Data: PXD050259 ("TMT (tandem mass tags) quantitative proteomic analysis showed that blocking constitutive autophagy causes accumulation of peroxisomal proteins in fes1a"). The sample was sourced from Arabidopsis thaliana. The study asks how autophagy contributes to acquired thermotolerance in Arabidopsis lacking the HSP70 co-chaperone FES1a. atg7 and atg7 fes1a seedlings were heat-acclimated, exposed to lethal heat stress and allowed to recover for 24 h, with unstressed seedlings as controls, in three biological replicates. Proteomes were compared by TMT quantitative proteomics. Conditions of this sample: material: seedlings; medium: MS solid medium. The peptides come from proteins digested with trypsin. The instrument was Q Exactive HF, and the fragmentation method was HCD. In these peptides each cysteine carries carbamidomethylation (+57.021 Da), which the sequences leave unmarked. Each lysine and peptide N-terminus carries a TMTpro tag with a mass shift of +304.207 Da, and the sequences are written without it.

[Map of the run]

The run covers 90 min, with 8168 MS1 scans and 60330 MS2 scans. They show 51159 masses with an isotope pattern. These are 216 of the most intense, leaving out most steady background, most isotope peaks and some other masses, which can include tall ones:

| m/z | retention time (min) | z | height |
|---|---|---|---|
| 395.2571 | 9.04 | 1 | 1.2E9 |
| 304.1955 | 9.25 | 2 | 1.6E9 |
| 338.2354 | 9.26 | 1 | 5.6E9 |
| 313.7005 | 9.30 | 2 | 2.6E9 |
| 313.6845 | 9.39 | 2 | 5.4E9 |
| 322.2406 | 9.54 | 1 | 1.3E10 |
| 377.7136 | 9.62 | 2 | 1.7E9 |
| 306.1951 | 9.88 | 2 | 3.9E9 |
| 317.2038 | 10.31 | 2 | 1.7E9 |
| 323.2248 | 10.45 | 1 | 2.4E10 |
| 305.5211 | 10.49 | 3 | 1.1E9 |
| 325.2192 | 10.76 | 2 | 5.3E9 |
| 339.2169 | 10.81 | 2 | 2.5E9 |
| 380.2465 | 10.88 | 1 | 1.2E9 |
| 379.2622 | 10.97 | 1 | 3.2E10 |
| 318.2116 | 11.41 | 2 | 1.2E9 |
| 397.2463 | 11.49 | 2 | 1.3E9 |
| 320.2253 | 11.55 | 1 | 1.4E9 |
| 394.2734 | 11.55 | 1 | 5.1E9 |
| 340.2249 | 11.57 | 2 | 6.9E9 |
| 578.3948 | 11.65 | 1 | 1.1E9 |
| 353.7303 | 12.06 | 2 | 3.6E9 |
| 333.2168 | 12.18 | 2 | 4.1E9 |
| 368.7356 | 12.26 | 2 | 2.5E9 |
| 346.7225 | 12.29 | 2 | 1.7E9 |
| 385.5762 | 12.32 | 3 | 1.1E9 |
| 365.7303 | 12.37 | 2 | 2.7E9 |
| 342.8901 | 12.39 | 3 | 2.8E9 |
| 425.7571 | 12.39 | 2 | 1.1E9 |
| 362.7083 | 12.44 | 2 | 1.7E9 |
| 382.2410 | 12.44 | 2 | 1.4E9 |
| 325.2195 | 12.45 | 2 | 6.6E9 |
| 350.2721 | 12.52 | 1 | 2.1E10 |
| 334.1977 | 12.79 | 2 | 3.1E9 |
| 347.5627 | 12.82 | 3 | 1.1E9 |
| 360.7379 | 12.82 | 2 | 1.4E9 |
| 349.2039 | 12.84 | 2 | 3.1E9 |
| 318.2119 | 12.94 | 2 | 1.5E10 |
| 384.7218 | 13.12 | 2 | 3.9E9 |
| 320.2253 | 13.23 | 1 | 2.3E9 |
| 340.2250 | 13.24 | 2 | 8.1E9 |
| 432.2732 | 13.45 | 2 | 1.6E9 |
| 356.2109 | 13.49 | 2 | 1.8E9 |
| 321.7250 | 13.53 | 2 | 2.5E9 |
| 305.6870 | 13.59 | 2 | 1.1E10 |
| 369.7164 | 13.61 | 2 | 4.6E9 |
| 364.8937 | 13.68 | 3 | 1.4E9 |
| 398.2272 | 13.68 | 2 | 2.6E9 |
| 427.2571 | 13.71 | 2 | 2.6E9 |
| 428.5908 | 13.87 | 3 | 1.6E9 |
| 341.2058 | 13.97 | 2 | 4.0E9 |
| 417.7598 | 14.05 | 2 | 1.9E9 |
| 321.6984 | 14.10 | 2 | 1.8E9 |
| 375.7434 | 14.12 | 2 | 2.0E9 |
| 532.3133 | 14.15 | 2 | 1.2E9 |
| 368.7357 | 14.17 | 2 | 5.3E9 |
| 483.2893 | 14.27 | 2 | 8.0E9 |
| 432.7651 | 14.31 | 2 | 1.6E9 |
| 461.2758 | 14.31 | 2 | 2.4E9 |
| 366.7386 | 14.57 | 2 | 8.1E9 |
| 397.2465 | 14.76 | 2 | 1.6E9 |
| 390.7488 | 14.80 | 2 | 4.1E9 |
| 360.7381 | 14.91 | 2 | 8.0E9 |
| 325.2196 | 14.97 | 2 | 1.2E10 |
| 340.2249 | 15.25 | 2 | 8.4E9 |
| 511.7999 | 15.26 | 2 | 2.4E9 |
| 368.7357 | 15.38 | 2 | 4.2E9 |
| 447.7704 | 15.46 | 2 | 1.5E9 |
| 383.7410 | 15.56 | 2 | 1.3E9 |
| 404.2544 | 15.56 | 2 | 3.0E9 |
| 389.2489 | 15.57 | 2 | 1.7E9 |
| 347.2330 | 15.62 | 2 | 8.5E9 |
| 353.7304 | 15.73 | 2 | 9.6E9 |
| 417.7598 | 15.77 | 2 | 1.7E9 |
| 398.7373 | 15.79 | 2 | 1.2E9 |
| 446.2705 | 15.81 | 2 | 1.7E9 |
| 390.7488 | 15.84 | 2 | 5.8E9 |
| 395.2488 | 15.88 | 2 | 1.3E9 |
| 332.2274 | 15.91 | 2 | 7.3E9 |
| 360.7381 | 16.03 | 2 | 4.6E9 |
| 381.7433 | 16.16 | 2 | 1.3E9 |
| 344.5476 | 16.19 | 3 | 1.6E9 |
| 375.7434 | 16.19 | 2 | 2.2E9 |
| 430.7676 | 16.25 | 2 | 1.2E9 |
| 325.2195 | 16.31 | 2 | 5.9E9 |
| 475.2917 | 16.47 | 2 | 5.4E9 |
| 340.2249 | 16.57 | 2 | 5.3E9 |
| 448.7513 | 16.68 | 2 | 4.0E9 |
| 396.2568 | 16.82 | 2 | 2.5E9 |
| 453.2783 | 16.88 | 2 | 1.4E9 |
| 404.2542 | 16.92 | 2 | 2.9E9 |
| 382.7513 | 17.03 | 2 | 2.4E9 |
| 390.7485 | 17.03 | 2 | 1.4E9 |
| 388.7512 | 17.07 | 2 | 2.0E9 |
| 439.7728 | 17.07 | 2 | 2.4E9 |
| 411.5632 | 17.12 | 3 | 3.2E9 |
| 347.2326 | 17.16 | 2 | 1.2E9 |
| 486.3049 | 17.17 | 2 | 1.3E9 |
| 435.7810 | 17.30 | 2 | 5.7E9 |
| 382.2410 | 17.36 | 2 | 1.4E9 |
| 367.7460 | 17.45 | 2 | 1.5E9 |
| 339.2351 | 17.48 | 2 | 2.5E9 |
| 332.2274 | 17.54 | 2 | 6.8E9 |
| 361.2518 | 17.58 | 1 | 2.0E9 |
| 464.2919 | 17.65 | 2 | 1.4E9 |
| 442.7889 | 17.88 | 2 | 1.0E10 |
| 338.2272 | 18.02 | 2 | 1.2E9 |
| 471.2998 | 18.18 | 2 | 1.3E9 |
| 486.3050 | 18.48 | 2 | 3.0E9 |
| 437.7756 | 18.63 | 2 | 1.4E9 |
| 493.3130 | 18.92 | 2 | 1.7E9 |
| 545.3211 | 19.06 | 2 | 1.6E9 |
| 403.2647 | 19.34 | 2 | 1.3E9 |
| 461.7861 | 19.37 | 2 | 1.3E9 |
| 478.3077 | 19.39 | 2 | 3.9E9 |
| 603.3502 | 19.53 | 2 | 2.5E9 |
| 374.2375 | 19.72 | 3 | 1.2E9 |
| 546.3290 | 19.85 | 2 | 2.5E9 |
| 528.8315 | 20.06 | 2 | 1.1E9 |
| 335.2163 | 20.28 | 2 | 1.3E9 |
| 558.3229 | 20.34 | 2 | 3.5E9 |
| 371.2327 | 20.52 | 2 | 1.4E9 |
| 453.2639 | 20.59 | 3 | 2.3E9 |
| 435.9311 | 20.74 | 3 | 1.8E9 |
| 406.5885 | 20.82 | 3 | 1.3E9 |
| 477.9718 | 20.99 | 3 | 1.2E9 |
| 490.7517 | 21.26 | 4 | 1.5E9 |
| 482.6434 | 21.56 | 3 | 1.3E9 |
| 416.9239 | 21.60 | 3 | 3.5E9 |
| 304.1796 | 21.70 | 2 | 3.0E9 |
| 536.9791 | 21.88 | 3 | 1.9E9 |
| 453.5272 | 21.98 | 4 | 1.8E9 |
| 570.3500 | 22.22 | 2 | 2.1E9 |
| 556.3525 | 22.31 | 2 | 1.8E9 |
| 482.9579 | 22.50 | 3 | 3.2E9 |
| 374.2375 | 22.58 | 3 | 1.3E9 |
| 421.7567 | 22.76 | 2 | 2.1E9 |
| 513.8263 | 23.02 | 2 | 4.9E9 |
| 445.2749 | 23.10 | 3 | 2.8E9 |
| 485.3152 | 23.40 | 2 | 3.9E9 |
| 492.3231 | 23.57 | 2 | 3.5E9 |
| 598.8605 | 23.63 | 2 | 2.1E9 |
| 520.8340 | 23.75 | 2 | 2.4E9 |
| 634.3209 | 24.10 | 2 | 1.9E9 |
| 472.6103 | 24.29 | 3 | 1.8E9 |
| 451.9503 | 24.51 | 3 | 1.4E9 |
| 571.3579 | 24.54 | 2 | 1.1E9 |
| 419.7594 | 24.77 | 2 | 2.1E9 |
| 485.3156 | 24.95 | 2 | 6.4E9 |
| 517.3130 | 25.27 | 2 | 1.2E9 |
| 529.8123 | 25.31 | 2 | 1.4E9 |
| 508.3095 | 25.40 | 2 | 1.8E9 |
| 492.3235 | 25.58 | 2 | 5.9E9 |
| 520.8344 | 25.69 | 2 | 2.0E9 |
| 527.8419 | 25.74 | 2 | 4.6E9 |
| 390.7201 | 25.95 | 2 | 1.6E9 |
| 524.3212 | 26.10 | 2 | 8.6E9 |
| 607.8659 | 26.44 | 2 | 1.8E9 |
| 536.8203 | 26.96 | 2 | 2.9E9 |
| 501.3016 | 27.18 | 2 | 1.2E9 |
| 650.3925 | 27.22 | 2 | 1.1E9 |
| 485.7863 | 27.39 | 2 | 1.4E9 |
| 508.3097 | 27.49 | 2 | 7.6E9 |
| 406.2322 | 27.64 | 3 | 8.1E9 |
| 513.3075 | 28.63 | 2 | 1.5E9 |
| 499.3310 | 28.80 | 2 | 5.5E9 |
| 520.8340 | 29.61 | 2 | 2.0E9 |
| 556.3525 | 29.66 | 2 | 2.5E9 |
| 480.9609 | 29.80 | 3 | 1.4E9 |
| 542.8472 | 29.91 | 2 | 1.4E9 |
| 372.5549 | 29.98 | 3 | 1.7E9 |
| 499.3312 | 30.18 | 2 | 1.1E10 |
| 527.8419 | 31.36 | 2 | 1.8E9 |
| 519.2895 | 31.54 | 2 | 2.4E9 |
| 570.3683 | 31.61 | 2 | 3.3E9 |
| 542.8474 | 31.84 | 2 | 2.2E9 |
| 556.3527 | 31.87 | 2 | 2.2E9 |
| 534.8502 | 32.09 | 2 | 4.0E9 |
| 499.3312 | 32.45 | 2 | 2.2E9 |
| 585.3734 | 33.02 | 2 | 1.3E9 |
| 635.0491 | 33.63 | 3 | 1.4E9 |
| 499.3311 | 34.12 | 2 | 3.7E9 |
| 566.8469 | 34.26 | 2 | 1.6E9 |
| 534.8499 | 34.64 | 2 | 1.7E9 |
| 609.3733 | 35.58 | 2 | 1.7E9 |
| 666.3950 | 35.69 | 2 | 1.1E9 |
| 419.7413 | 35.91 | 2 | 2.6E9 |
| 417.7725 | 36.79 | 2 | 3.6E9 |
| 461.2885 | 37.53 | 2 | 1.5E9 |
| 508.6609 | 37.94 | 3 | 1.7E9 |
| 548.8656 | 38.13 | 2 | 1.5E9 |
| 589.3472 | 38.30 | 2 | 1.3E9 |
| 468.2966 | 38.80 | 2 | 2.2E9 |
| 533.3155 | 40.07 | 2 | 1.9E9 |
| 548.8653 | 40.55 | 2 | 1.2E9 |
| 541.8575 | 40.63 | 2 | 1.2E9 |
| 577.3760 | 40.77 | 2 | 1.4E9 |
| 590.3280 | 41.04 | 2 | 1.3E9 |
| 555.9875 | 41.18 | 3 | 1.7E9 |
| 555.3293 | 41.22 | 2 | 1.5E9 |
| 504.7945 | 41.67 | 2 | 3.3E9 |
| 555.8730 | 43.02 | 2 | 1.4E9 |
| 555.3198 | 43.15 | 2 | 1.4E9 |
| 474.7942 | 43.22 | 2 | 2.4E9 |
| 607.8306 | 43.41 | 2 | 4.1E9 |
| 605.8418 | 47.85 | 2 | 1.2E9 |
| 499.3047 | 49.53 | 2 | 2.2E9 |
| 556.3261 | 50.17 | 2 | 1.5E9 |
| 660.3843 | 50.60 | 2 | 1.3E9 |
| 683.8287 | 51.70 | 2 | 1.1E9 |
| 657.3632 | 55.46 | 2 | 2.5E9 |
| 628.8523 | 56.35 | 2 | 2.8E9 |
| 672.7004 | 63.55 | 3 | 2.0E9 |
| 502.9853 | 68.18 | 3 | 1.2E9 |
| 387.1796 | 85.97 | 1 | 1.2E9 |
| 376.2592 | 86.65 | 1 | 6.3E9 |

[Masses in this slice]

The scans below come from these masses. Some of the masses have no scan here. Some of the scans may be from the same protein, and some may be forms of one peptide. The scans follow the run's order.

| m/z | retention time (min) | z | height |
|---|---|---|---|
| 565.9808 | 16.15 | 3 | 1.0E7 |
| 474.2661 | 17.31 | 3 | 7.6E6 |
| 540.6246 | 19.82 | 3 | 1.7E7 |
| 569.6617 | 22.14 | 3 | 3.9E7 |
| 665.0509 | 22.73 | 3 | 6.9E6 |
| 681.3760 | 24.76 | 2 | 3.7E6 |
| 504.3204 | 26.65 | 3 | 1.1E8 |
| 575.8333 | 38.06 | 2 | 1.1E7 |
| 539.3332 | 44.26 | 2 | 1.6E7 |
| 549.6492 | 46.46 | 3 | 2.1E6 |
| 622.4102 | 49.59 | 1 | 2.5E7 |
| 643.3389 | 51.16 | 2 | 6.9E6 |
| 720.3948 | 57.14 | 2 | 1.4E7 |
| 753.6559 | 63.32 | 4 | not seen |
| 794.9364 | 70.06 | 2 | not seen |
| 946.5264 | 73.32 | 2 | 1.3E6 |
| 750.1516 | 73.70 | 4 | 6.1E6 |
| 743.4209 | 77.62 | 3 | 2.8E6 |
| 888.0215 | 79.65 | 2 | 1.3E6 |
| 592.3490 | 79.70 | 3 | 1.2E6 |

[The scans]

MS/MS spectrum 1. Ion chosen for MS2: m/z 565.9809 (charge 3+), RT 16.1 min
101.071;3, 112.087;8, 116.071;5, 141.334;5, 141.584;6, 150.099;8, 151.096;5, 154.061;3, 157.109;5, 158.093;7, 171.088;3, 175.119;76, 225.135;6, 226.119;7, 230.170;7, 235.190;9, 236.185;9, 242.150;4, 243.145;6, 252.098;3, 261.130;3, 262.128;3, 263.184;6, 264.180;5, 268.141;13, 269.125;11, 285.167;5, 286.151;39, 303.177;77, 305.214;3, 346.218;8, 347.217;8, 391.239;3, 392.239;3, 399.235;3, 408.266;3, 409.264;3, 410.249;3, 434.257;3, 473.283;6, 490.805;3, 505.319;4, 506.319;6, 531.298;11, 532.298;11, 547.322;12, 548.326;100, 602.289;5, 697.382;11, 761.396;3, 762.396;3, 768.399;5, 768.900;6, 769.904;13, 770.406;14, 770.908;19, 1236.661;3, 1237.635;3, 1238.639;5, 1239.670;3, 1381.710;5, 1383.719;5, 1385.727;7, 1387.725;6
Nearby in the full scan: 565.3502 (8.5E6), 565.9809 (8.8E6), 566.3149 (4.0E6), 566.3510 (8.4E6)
What it could be:
1) ENKNPSDQR (0.75)
Labelled peaks: 175.119 (y1); 303.177 (y2); 602.289 (y5); 434.257 (b1); 490.805 (b3(2+)); 697.382 (b7(2+)); 157.109 (y1-18); 158.093 (y1-17); 285.167 (y2-18); 286.151 (y2-17); 101.071 (imm. Q); 112.087 (imm. R-17); 305.214 (tag ion)

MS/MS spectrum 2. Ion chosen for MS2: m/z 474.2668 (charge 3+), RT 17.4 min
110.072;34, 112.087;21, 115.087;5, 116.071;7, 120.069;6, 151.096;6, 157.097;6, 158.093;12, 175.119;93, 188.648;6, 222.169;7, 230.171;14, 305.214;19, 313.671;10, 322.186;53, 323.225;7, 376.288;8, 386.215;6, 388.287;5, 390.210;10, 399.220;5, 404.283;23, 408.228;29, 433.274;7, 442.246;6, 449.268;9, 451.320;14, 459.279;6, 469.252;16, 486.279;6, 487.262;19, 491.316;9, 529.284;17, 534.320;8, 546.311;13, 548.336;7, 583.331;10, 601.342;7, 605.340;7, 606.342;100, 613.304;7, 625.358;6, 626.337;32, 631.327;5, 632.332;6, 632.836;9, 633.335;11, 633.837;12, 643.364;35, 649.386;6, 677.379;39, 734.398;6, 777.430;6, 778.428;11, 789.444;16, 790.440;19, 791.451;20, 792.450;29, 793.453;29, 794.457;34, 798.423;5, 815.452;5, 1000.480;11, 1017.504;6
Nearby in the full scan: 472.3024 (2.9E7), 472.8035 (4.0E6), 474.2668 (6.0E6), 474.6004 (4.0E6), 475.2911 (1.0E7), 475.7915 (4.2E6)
What it could be:
1) VSDATPSAGRR (0.99)
Labelled peaks: 175.119 (y1); 459.279 (y4); 546.311 (y5); 643.364 (y6); 322.186 (y6(2+)); 815.452 (y8); 408.228 (y8(2+)); 1017.504 (y10); 404.283 (b1); 491.316 (b2); 606.342 (b3); 677.379 (b4); 778.428 (b5); 158.093 (y1-17); 529.284 (y5-17); 625.358 (y6-18); 626.337 (y6-17); 313.671 (y6-17(2+)); 798.423 (y8-17); 399.220 (y8-18(2+)); 1000.480 (y10-17); 376.288 (a1); 649.386 (a4); 469.252 (internal PSAGR); 112.087 (imm. R-17); 305.214 (tag ion)

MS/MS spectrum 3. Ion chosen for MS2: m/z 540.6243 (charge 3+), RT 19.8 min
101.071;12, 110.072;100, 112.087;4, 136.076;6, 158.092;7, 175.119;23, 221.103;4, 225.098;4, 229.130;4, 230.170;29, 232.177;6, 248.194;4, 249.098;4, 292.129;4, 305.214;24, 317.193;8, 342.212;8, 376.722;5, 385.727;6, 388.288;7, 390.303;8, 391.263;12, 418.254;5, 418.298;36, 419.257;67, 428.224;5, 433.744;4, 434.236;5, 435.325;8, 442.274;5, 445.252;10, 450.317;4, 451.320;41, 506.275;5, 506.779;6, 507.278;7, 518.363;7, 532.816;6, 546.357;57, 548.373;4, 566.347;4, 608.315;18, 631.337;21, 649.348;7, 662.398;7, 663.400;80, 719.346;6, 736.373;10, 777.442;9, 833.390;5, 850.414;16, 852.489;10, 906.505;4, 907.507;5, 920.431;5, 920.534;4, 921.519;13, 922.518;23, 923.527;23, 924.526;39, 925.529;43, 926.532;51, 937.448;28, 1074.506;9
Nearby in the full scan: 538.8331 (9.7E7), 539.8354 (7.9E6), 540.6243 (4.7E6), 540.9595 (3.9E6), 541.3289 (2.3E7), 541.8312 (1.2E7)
What it could be:
1) LQHSNQYQAAR (0.99)
Labelled peaks: 175.119 (y1); 317.193 (y3); 445.252 (y4); 608.315 (y5); 736.373 (y6); 850.414 (y7); 937.448 (y8); 1074.506 (y9); 418.298 (b1); 546.357 (b2); 342.212 (b3(2+)); 385.727 (b4(2+)); 506.779 (b6(2+)); 158.092 (y1-17); 229.130 (y2-17); 428.224 (y4-17); 719.346 (y6-17); 833.390 (y7-17); 376.722 (b4-18(2+)); 433.744 (b5-18(2+)); 434.236 (b5-17(2+)); 390.303 (a1); 518.363 (a2); 101.071 (imm. Q); 110.072 (imm. H); 112.087 (imm. R-17); 136.076 (imm. Y); 305.214 (tag ion)

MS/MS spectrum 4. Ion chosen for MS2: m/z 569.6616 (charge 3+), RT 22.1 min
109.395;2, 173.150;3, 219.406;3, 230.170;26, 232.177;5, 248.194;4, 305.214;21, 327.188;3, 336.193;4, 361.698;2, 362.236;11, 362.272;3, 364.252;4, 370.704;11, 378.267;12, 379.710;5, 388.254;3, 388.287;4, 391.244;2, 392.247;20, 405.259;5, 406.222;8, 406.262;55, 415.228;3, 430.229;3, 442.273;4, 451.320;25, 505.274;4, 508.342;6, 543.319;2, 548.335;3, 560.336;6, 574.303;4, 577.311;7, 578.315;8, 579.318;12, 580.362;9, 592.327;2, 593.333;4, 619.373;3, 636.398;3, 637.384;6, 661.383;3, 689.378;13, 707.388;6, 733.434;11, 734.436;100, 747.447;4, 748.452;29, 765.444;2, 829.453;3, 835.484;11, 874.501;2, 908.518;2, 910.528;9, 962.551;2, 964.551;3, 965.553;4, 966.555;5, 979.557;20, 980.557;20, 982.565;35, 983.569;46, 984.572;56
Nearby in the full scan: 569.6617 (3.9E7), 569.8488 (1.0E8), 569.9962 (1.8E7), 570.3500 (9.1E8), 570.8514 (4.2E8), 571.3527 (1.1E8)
What it could be:
1) HTQSAIEQGK (0.90)
Labelled peaks: 451.320 (y1); 508.342 (y2); 636.398 (y3); 765.444 (y4); 442.273 (b1); 543.319 (b2); 336.193 (b3(2+)); 379.710 (b4(2+)); 829.453 (b5); 415.228 (b5(2+)); 619.373 (y3-17); 327.188 (b3-18(2+)); 370.704 (b4-18(2+)); 406.222 (b5-18(2+)); 305.214 (tag ion)

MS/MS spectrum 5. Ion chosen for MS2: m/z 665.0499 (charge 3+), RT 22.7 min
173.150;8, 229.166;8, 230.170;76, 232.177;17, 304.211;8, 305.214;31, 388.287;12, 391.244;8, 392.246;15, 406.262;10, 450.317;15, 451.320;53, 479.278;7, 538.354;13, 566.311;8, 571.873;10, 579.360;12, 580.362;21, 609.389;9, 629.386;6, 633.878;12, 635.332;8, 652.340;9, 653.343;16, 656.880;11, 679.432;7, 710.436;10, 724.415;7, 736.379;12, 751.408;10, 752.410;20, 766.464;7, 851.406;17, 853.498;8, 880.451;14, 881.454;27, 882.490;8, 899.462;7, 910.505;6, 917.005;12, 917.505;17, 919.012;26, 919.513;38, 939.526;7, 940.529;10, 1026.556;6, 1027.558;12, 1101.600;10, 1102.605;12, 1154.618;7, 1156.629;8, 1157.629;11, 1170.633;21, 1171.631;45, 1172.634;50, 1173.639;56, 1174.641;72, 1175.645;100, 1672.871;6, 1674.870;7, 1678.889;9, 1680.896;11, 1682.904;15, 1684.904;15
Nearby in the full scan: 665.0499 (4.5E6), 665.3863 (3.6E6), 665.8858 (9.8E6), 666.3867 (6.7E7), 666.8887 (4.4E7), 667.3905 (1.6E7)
What it could be:
1) TSQDDKTASK (0.90)
Labelled peaks: 451.320 (y1); 538.354 (y2); 609.389 (y3); 710.436 (y4); 571.873 (y5(2+)); 629.386 (y6(2+)); 406.262 (b1); 736.379 (b4); 851.406 (b5); 305.214 (tag ion)

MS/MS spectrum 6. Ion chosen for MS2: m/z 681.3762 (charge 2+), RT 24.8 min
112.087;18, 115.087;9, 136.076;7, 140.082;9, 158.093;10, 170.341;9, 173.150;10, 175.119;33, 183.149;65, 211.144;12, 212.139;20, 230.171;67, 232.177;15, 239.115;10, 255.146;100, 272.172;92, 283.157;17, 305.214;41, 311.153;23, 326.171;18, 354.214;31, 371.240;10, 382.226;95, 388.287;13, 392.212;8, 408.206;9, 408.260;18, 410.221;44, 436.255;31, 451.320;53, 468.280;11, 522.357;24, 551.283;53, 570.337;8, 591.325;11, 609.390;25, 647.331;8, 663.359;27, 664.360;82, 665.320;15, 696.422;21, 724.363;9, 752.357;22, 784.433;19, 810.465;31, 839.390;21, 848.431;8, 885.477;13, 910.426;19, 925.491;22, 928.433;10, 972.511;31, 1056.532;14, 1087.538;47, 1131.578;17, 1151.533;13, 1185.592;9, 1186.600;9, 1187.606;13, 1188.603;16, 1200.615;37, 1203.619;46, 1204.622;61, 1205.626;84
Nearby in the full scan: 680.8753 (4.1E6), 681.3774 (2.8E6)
What it could be:
1) MDNSSAK at M+1 (0.99)
Labelled peaks: 451.320 (y1); 522.357 (y2); 609.390 (y3); 696.422 (y4); 810.465 (y5); 925.491 (y6); 436.255 (b1); 551.283 (b2); 665.320 (b3); 752.357 (b4); 839.390 (b5); 910.426 (b6); 408.260 (a1); 724.363 (a4); 305.214 (tag ion)

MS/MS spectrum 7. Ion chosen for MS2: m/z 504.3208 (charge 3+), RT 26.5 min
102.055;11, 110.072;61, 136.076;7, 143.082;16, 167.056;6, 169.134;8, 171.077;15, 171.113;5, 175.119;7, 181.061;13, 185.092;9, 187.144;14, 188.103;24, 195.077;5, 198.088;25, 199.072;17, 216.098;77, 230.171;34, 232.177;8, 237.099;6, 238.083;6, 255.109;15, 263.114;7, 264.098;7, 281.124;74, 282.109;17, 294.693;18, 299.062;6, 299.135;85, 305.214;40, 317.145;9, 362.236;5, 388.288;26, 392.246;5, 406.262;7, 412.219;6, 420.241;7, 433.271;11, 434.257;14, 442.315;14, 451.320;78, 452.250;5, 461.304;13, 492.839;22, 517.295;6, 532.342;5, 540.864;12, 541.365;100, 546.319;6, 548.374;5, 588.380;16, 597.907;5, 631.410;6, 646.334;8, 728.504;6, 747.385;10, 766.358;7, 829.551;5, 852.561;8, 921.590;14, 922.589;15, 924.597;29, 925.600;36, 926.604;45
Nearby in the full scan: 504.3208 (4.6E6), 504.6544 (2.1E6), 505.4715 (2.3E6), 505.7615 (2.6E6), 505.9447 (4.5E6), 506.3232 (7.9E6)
What it could be: unknown

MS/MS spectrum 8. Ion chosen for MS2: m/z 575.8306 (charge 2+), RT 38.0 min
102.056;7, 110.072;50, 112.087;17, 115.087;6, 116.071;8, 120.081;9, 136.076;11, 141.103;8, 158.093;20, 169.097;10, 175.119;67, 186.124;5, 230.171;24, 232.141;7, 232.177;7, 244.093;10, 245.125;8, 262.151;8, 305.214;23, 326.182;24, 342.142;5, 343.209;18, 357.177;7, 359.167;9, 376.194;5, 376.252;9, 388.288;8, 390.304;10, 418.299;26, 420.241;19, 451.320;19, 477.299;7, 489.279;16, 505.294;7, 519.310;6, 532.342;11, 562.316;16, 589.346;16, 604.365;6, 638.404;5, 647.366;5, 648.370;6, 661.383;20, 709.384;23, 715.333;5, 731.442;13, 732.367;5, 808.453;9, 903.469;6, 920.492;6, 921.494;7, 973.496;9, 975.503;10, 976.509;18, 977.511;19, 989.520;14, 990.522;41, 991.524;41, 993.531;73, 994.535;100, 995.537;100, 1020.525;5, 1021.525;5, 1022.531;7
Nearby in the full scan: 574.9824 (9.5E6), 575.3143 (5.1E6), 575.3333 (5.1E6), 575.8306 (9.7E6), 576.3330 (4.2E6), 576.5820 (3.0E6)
What it could be:
1) LNELNSR at M+1 (0.85)
Labelled peaks: 175.119 (y1); 262.151 (y2); 376.194 (y3); 489.279 (y4); 732.367 (y6); 418.299 (b1); 532.342 (b2); 661.383 (b3); 158.093 (y1-17); 245.125 (y2-17); 359.167 (y3-17); 715.333 (y6-17); 390.304 (a1); 102.056 (imm. E); 112.087 (imm. R-17); 305.214 (tag ion)
Probable co-eluting peptide: GAEFVPAR (2+), giving 343.209 (y3); 562.316 (b3); 589.346 (y5); 709.384 (b4); 808.453 (b5)

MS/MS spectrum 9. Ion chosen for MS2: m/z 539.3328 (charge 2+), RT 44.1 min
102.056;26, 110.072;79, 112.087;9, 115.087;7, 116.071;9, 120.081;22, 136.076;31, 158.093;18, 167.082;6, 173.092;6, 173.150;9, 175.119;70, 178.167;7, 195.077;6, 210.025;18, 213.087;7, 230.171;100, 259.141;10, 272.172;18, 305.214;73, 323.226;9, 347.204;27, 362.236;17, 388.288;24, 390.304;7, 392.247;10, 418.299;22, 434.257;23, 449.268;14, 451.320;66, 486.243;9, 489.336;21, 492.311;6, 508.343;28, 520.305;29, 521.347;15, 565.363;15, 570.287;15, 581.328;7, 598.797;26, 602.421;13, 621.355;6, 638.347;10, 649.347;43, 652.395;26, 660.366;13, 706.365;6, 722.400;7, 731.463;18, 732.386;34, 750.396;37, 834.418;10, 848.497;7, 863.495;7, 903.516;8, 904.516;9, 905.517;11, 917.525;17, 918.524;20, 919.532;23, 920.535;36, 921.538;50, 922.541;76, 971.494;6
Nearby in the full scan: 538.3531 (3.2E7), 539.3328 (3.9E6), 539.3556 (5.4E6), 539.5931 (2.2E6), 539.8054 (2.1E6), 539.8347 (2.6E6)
What it could be:
1) LALEATR (0.45)
Labelled peaks: 175.119 (y1); 347.204 (y3); 660.366 (y6); 418.299 (b1); 489.336 (b2); 602.421 (b3); 731.463 (b4); 158.093 (y1-17); 259.141 (y2-17); 390.304 (a1); 102.056 (imm. E); 112.087 (imm. R-17); 305.214 (tag ion)
Probable co-eluting peptide: GSAETLVSNK (3+), giving 449.268 (b2); 451.320 (y1); 520.305 (b3); 565.363 (y2); 649.347 (b4); 652.395 (y3); 750.396 (b5)

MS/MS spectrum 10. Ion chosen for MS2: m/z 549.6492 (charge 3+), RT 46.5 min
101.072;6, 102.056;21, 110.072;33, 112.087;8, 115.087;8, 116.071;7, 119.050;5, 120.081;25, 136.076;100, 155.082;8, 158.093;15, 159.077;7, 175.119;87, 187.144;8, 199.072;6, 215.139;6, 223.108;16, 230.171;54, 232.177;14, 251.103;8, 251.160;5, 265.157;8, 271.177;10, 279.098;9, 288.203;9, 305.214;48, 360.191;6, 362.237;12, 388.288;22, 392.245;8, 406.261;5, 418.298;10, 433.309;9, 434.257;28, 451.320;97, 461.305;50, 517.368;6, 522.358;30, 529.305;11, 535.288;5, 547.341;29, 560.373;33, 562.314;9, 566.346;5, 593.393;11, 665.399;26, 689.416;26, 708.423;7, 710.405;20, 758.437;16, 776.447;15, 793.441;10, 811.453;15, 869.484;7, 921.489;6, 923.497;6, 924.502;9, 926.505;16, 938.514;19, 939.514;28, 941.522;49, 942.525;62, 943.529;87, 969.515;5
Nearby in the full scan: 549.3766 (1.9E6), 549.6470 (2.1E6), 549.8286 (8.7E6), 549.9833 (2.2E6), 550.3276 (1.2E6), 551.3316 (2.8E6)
What it could be:
1) GVVESYDAAK (0.99)
Labelled peaks: 451.320 (y1); 522.358 (y2); 593.393 (y3); 708.423 (y4); 362.237 (b1); 461.305 (b2); 560.373 (b3); 689.416 (b4); 776.447 (b5); 939.514 (b6); 758.437 (b5-18); 433.309 (a2); 102.056 (imm. E); 136.076 (imm. Y); 305.214 (tag ion)

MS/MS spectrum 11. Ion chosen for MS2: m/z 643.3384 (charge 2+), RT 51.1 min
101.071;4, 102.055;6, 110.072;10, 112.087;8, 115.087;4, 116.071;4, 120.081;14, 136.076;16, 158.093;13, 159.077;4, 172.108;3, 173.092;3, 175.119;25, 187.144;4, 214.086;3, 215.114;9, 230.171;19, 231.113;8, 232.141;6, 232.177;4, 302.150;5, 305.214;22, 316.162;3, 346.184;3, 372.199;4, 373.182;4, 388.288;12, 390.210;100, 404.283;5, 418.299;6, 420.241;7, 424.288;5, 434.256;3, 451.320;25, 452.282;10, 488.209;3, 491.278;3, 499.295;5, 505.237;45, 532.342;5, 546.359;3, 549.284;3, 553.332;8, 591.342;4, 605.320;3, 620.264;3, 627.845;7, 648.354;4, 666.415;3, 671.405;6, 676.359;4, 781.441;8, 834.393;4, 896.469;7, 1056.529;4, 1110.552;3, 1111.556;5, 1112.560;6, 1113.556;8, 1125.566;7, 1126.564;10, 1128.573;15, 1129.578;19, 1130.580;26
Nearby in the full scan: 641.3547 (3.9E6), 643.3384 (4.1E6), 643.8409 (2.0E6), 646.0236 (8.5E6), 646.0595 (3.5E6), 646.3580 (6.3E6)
What it could be:
1) FTLDDGTGR (0.99)
Labelled peaks: 175.119 (y1); 232.141 (y2); 390.210 (y4); 505.237 (y5); 620.264 (y6); 834.393 (y8); 452.282 (b1); 553.332 (b2); 666.415 (b3); 781.441 (b4); 896.469 (b5); 1111.556 (b8); 158.093 (y1-17); 215.114 (y2-17); 316.162 (y3-17); 372.199 (y4-18); 373.182 (y4-17); 488.209 (y5-17); 424.288 (a1); 159.077 (internal GT); 112.087 (imm. R-17); 120.081 (imm. F); 305.214 (tag ion); 1112.560 (b8+i)

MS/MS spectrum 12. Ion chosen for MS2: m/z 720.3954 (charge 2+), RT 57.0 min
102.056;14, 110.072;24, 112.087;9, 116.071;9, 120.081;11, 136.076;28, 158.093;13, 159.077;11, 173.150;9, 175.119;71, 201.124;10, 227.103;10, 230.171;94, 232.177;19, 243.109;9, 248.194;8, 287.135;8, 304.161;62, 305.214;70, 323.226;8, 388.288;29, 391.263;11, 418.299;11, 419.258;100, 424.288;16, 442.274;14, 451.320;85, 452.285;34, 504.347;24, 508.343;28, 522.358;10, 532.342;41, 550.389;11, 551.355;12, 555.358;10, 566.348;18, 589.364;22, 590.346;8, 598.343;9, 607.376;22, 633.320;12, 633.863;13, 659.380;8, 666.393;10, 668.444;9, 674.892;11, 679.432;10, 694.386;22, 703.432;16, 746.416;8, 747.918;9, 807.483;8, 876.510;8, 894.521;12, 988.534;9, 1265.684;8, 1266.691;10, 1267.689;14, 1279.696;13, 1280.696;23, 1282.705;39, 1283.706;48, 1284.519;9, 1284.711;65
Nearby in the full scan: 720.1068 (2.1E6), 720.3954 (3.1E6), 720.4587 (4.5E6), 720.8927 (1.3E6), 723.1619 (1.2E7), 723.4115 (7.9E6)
What it could be:
1) FNQLSIEER (0.98)
Labelled peaks: 175.119 (y1); 304.161 (y2); 633.320 (y5); 746.416 (y6); 452.285 (b1); 694.386 (b3); 807.483 (b4); 1265.684 (b8); 158.093 (y1-17); 287.135 (y2-17); 424.288 (a1); 666.393 (a3); 102.056 (imm. E); 112.087 (imm. R-17); 120.081 (imm. F); 305.214 (tag ion); 1266.691 (b8+i); 1267.689 (b8+2i)

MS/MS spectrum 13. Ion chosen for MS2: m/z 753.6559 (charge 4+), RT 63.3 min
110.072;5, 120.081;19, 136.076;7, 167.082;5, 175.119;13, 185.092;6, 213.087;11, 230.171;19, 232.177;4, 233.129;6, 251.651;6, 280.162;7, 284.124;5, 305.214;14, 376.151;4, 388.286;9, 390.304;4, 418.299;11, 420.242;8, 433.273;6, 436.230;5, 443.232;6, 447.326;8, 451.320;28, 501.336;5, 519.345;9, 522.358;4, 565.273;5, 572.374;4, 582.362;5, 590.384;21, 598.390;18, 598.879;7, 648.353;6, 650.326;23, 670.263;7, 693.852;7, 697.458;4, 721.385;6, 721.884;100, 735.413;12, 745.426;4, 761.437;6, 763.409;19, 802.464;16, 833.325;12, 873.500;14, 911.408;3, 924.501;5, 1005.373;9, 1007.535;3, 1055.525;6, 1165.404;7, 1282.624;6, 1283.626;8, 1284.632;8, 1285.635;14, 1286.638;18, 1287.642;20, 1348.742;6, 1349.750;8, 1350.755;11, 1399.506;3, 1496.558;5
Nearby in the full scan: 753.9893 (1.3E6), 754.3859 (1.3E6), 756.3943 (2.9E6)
What it could be:
1) ITAPDAPYDDDQM[Oxidation]KEVFK (0.90)
Labelled peaks: 451.320 (y1); 598.390 (y2); 697.458 (y3); 418.299 (b1); 519.345 (b2); 590.384 (b3); 802.464 (b5); 873.500 (b6); 501.336 (b2-18); 572.374 (b3-18); 390.304 (a1); 284.124 (internal APD); 376.151 (internal PYD); 120.081 (imm. F); 136.076 (imm. Y); 305.214 (tag ion)

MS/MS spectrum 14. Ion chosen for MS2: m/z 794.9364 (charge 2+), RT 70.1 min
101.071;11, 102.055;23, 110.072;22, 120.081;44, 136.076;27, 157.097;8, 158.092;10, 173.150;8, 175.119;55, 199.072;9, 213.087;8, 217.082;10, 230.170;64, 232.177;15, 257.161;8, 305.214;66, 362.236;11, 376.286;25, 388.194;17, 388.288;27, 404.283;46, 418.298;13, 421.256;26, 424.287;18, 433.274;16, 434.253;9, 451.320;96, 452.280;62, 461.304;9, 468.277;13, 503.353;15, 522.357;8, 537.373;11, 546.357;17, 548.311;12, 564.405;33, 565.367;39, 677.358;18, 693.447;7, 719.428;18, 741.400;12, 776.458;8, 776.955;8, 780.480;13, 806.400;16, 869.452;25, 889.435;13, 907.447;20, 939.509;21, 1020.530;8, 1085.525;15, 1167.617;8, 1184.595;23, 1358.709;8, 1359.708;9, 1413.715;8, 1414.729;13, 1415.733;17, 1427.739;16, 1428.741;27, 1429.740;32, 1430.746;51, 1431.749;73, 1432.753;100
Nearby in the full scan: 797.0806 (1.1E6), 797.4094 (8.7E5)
What it could be:
1) VVSEYGVEFVR at M+1 (0.99)
Labelled peaks: 175.119 (y1); 421.256 (y3); 869.452 (y7); 1085.525 (y9); 1184.595 (y10); 404.283 (b1); 503.353 (b2); 719.428 (b4); 939.509 (b6); 1167.617 (b8); 158.092 (y1-17); 257.161 (y2-17); 376.286 (a1); 102.055 (imm. E); 120.081 (imm. F); 136.076 (imm. Y); 305.214 (tag ion)

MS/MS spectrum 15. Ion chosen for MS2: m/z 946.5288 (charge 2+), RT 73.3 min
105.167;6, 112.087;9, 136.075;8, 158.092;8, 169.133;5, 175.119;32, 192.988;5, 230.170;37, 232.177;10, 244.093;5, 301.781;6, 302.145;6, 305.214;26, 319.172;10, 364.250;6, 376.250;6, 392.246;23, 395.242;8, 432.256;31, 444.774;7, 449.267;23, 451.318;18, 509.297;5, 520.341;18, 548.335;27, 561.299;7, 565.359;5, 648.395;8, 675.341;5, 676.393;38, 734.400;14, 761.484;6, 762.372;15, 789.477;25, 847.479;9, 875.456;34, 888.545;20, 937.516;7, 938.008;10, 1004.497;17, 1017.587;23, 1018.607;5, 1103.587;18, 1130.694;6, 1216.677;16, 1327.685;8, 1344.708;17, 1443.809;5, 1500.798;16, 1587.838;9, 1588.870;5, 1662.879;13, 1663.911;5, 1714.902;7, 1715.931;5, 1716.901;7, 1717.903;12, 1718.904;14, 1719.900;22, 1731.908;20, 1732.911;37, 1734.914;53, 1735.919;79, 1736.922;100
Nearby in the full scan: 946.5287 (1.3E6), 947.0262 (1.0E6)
What it could be:
1) SGVQLVELSNEIGSR (0.99)
Labelled peaks: 175.119 (y1); 319.172 (y3); 432.256 (y4); 561.299 (y5); 675.341 (y6); 762.372 (y7); 875.456 (y8); 1004.497 (y9); 1344.708 (y12); 1500.798 (y14); 392.246 (b1); 449.267 (b2); 548.335 (b3); 676.393 (b4); 789.477 (b5); 888.545 (b6); 1017.587 (b7); 158.092 (y1-17); 302.145 (y3-17); 1327.685 (y12-17); 364.250 (a1); 520.341 (a3); 648.395 (a4); 761.484 (a5); 937.516 (precursor-18(2+)); 938.008 (precursor-17(2+)); 244.093 (internal NE); 112.087 (imm. R-17); 305.214 (tag ion)

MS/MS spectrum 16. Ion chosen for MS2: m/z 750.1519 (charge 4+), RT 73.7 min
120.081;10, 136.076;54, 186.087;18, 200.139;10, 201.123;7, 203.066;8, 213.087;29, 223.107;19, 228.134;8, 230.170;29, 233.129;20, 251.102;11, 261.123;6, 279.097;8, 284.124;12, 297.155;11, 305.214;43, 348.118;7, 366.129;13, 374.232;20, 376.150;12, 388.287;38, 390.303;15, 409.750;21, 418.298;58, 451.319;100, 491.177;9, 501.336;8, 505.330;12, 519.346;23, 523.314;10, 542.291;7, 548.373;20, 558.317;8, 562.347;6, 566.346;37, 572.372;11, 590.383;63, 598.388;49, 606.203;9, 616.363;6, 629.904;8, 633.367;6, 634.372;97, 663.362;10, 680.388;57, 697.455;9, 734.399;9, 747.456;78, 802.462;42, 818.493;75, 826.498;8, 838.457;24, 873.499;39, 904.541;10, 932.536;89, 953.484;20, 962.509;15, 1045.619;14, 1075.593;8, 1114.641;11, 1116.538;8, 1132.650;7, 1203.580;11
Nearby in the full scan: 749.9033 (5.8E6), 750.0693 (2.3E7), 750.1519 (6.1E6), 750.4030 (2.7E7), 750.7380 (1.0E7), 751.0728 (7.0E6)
What it could be:
1) ITAPDAPYDDDQMKEVFK at M+2 (0.80)
2) ITAPDAPYDDDQ[Deamidated]MKEVFK at M+1 (0.20)
The extra dalton could be deamidation or an isotope peak.
Labelled peaks for the first candidate: 451.319 (y1); 598.388 (y2); 697.455 (y3); 826.498 (y4); 629.904 (y5(2+)); 418.298 (b1); 519.346 (b2); 590.383 (b3); 802.462 (b5); 873.499 (b6); 501.336 (b2-18); 572.372 (b3-18); 390.303 (a1); 284.124 (internal APD); 376.150 (internal PYD); 491.177 (internal PYDD); 606.203 (internal PYDDD); 120.081 (imm. F); 136.076 (imm. Y); 305.214 (tag ion)

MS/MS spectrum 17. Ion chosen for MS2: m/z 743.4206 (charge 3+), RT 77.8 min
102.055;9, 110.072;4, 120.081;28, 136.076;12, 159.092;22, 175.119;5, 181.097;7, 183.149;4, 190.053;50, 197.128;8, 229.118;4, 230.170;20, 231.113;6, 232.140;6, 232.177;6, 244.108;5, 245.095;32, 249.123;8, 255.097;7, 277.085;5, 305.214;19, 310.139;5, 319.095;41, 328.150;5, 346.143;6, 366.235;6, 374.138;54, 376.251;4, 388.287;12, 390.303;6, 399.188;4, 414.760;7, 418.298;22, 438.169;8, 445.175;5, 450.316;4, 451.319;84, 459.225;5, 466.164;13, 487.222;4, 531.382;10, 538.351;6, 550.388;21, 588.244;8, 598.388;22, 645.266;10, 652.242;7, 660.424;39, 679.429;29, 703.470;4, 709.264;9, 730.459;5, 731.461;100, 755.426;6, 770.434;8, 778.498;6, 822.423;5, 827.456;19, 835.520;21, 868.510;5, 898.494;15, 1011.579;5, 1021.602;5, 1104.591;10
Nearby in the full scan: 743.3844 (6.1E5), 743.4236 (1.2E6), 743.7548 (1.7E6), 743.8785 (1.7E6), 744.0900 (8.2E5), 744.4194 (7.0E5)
What it could be:
1) ILEAPM[Oxidation]EIIAGGDFK (0.99)
Labelled peaks: 451.319 (y1); 598.388 (y2); 770.434 (y4); 827.456 (y5); 898.494 (y6); 1011.579 (y7); 418.298 (b1); 531.382 (b2); 660.424 (b3); 731.461 (b4); 1104.591 (b7); 390.303 (a1); 703.470 (a4); 374.138 (internal PM[Oxidation]E); 445.175 (internal EAPM[Oxidation]); 487.222 (internal PM[Oxidation]EI); 102.055 (imm. E); 120.081 (imm. F); 305.214 (tag ion)

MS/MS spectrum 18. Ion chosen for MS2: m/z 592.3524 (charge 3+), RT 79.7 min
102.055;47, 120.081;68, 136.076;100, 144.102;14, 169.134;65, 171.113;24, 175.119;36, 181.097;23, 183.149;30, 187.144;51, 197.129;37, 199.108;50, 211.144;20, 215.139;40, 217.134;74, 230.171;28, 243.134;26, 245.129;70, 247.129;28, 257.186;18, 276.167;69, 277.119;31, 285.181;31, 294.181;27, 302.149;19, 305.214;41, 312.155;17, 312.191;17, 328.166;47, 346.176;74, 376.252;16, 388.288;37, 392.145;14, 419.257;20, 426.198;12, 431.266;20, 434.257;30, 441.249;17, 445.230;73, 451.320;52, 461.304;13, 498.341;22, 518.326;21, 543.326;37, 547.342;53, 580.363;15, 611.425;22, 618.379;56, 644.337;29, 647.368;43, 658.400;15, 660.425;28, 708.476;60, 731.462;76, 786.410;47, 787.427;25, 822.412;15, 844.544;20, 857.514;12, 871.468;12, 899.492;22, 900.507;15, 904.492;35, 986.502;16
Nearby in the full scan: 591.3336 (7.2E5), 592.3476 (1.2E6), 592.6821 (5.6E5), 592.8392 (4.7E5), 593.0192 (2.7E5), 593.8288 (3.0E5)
What it could be:
1) ELLEDYPLLRPL (0.90)
Labelled peaks: 498.341 (y4); 611.425 (y5); 708.476 (y6); 434.257 (b1); 547.342 (b2); 660.425 (b3); 904.492 (b5); 211.144 (y2-18); 102.055 (imm. E); 136.076 (imm. Y); 305.214 (tag ion)

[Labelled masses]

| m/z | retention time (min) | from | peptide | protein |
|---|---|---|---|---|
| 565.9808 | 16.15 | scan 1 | ENKNPSDQR (uncertain) | RAF1.2, if the peptide is right |
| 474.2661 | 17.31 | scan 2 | VSDATPSAGRR | hypothetical protein (A0A654GF01) |
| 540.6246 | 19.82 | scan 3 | LQHSNQYQAAR | NAA25 |
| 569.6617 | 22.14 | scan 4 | HTQSAIEQGK | BXL6 |
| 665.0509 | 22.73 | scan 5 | TSQDDKTASK | PDS5C |
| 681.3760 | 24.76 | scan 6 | MDNSSAK at M+1 | PDS5C |
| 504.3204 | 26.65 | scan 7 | unassigned | - |
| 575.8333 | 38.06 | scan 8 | LNELNSR at M+1 | - |
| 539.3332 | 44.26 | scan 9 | LALEATR (only a guess) | BXL6 (or a close relative), if the peptide is right |
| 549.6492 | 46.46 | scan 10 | GVVESYDAAK | PDS5C |
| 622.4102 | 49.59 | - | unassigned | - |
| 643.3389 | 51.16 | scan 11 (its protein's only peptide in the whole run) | FTLDDGTGR | RPA2A (rests on one peptide) |
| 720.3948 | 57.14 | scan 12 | FNQLSIEER | hypothetical protein (A0A7G2E0P5) |
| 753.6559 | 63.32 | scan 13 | ITAPDAPYDDDQM[Oxidation]KEVFK | PDS5C |
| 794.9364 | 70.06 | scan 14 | VVSEYGVEFVR at M+1 | BXL6 |
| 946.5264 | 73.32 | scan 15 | SGVQLVELSNEIGSR | NAA25 |
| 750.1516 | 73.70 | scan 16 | ITAPDAPYDDDQMKEVFK at M+2 (uncertain) | PDS5C |
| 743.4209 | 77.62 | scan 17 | ILEAPM[Oxidation]EIIAGGDFK | RAF1.2 |
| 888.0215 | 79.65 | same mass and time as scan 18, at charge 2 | ELLEDYPLLRPL | hypothetical protein (A0A7G2E0P5) |
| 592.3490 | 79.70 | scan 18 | ELLEDYPLLRPL | hypothetical protein (A0A7G2E0P5) |

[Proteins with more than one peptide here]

- Scans 3 and 15: 2 peptides of N-terminal acetyltransferase B complex auxiliary subunit NAA25 (NAA25, F4KEY9). These scans cover residues 666-676 and 703-717 of its 1065 residues.
- Scans 4 and 14: 2 peptides of Probable beta-D-xylosidase 6 (BXL6, Q9LXA8). These scans cover residues 178-188 and 349-358 of its 792 residues. Scan 9 may belong here too.
- Scans 5, 6, 10, 13 and 16: 4 peptides of Sister chromatid cohesion protein PDS5 homolog C (PDS5C, Q8GUP3). These scans cover residues 89-106, 626-635, 698-704 and 725-734 of its 873 residues.
- Scans 12 and 18: 2 peptides of hypothetical protein (AT9943_LOCUS3911, A0A7G2E0P5). These scans cover residues 277-285 and 375-386 of its 386 residues.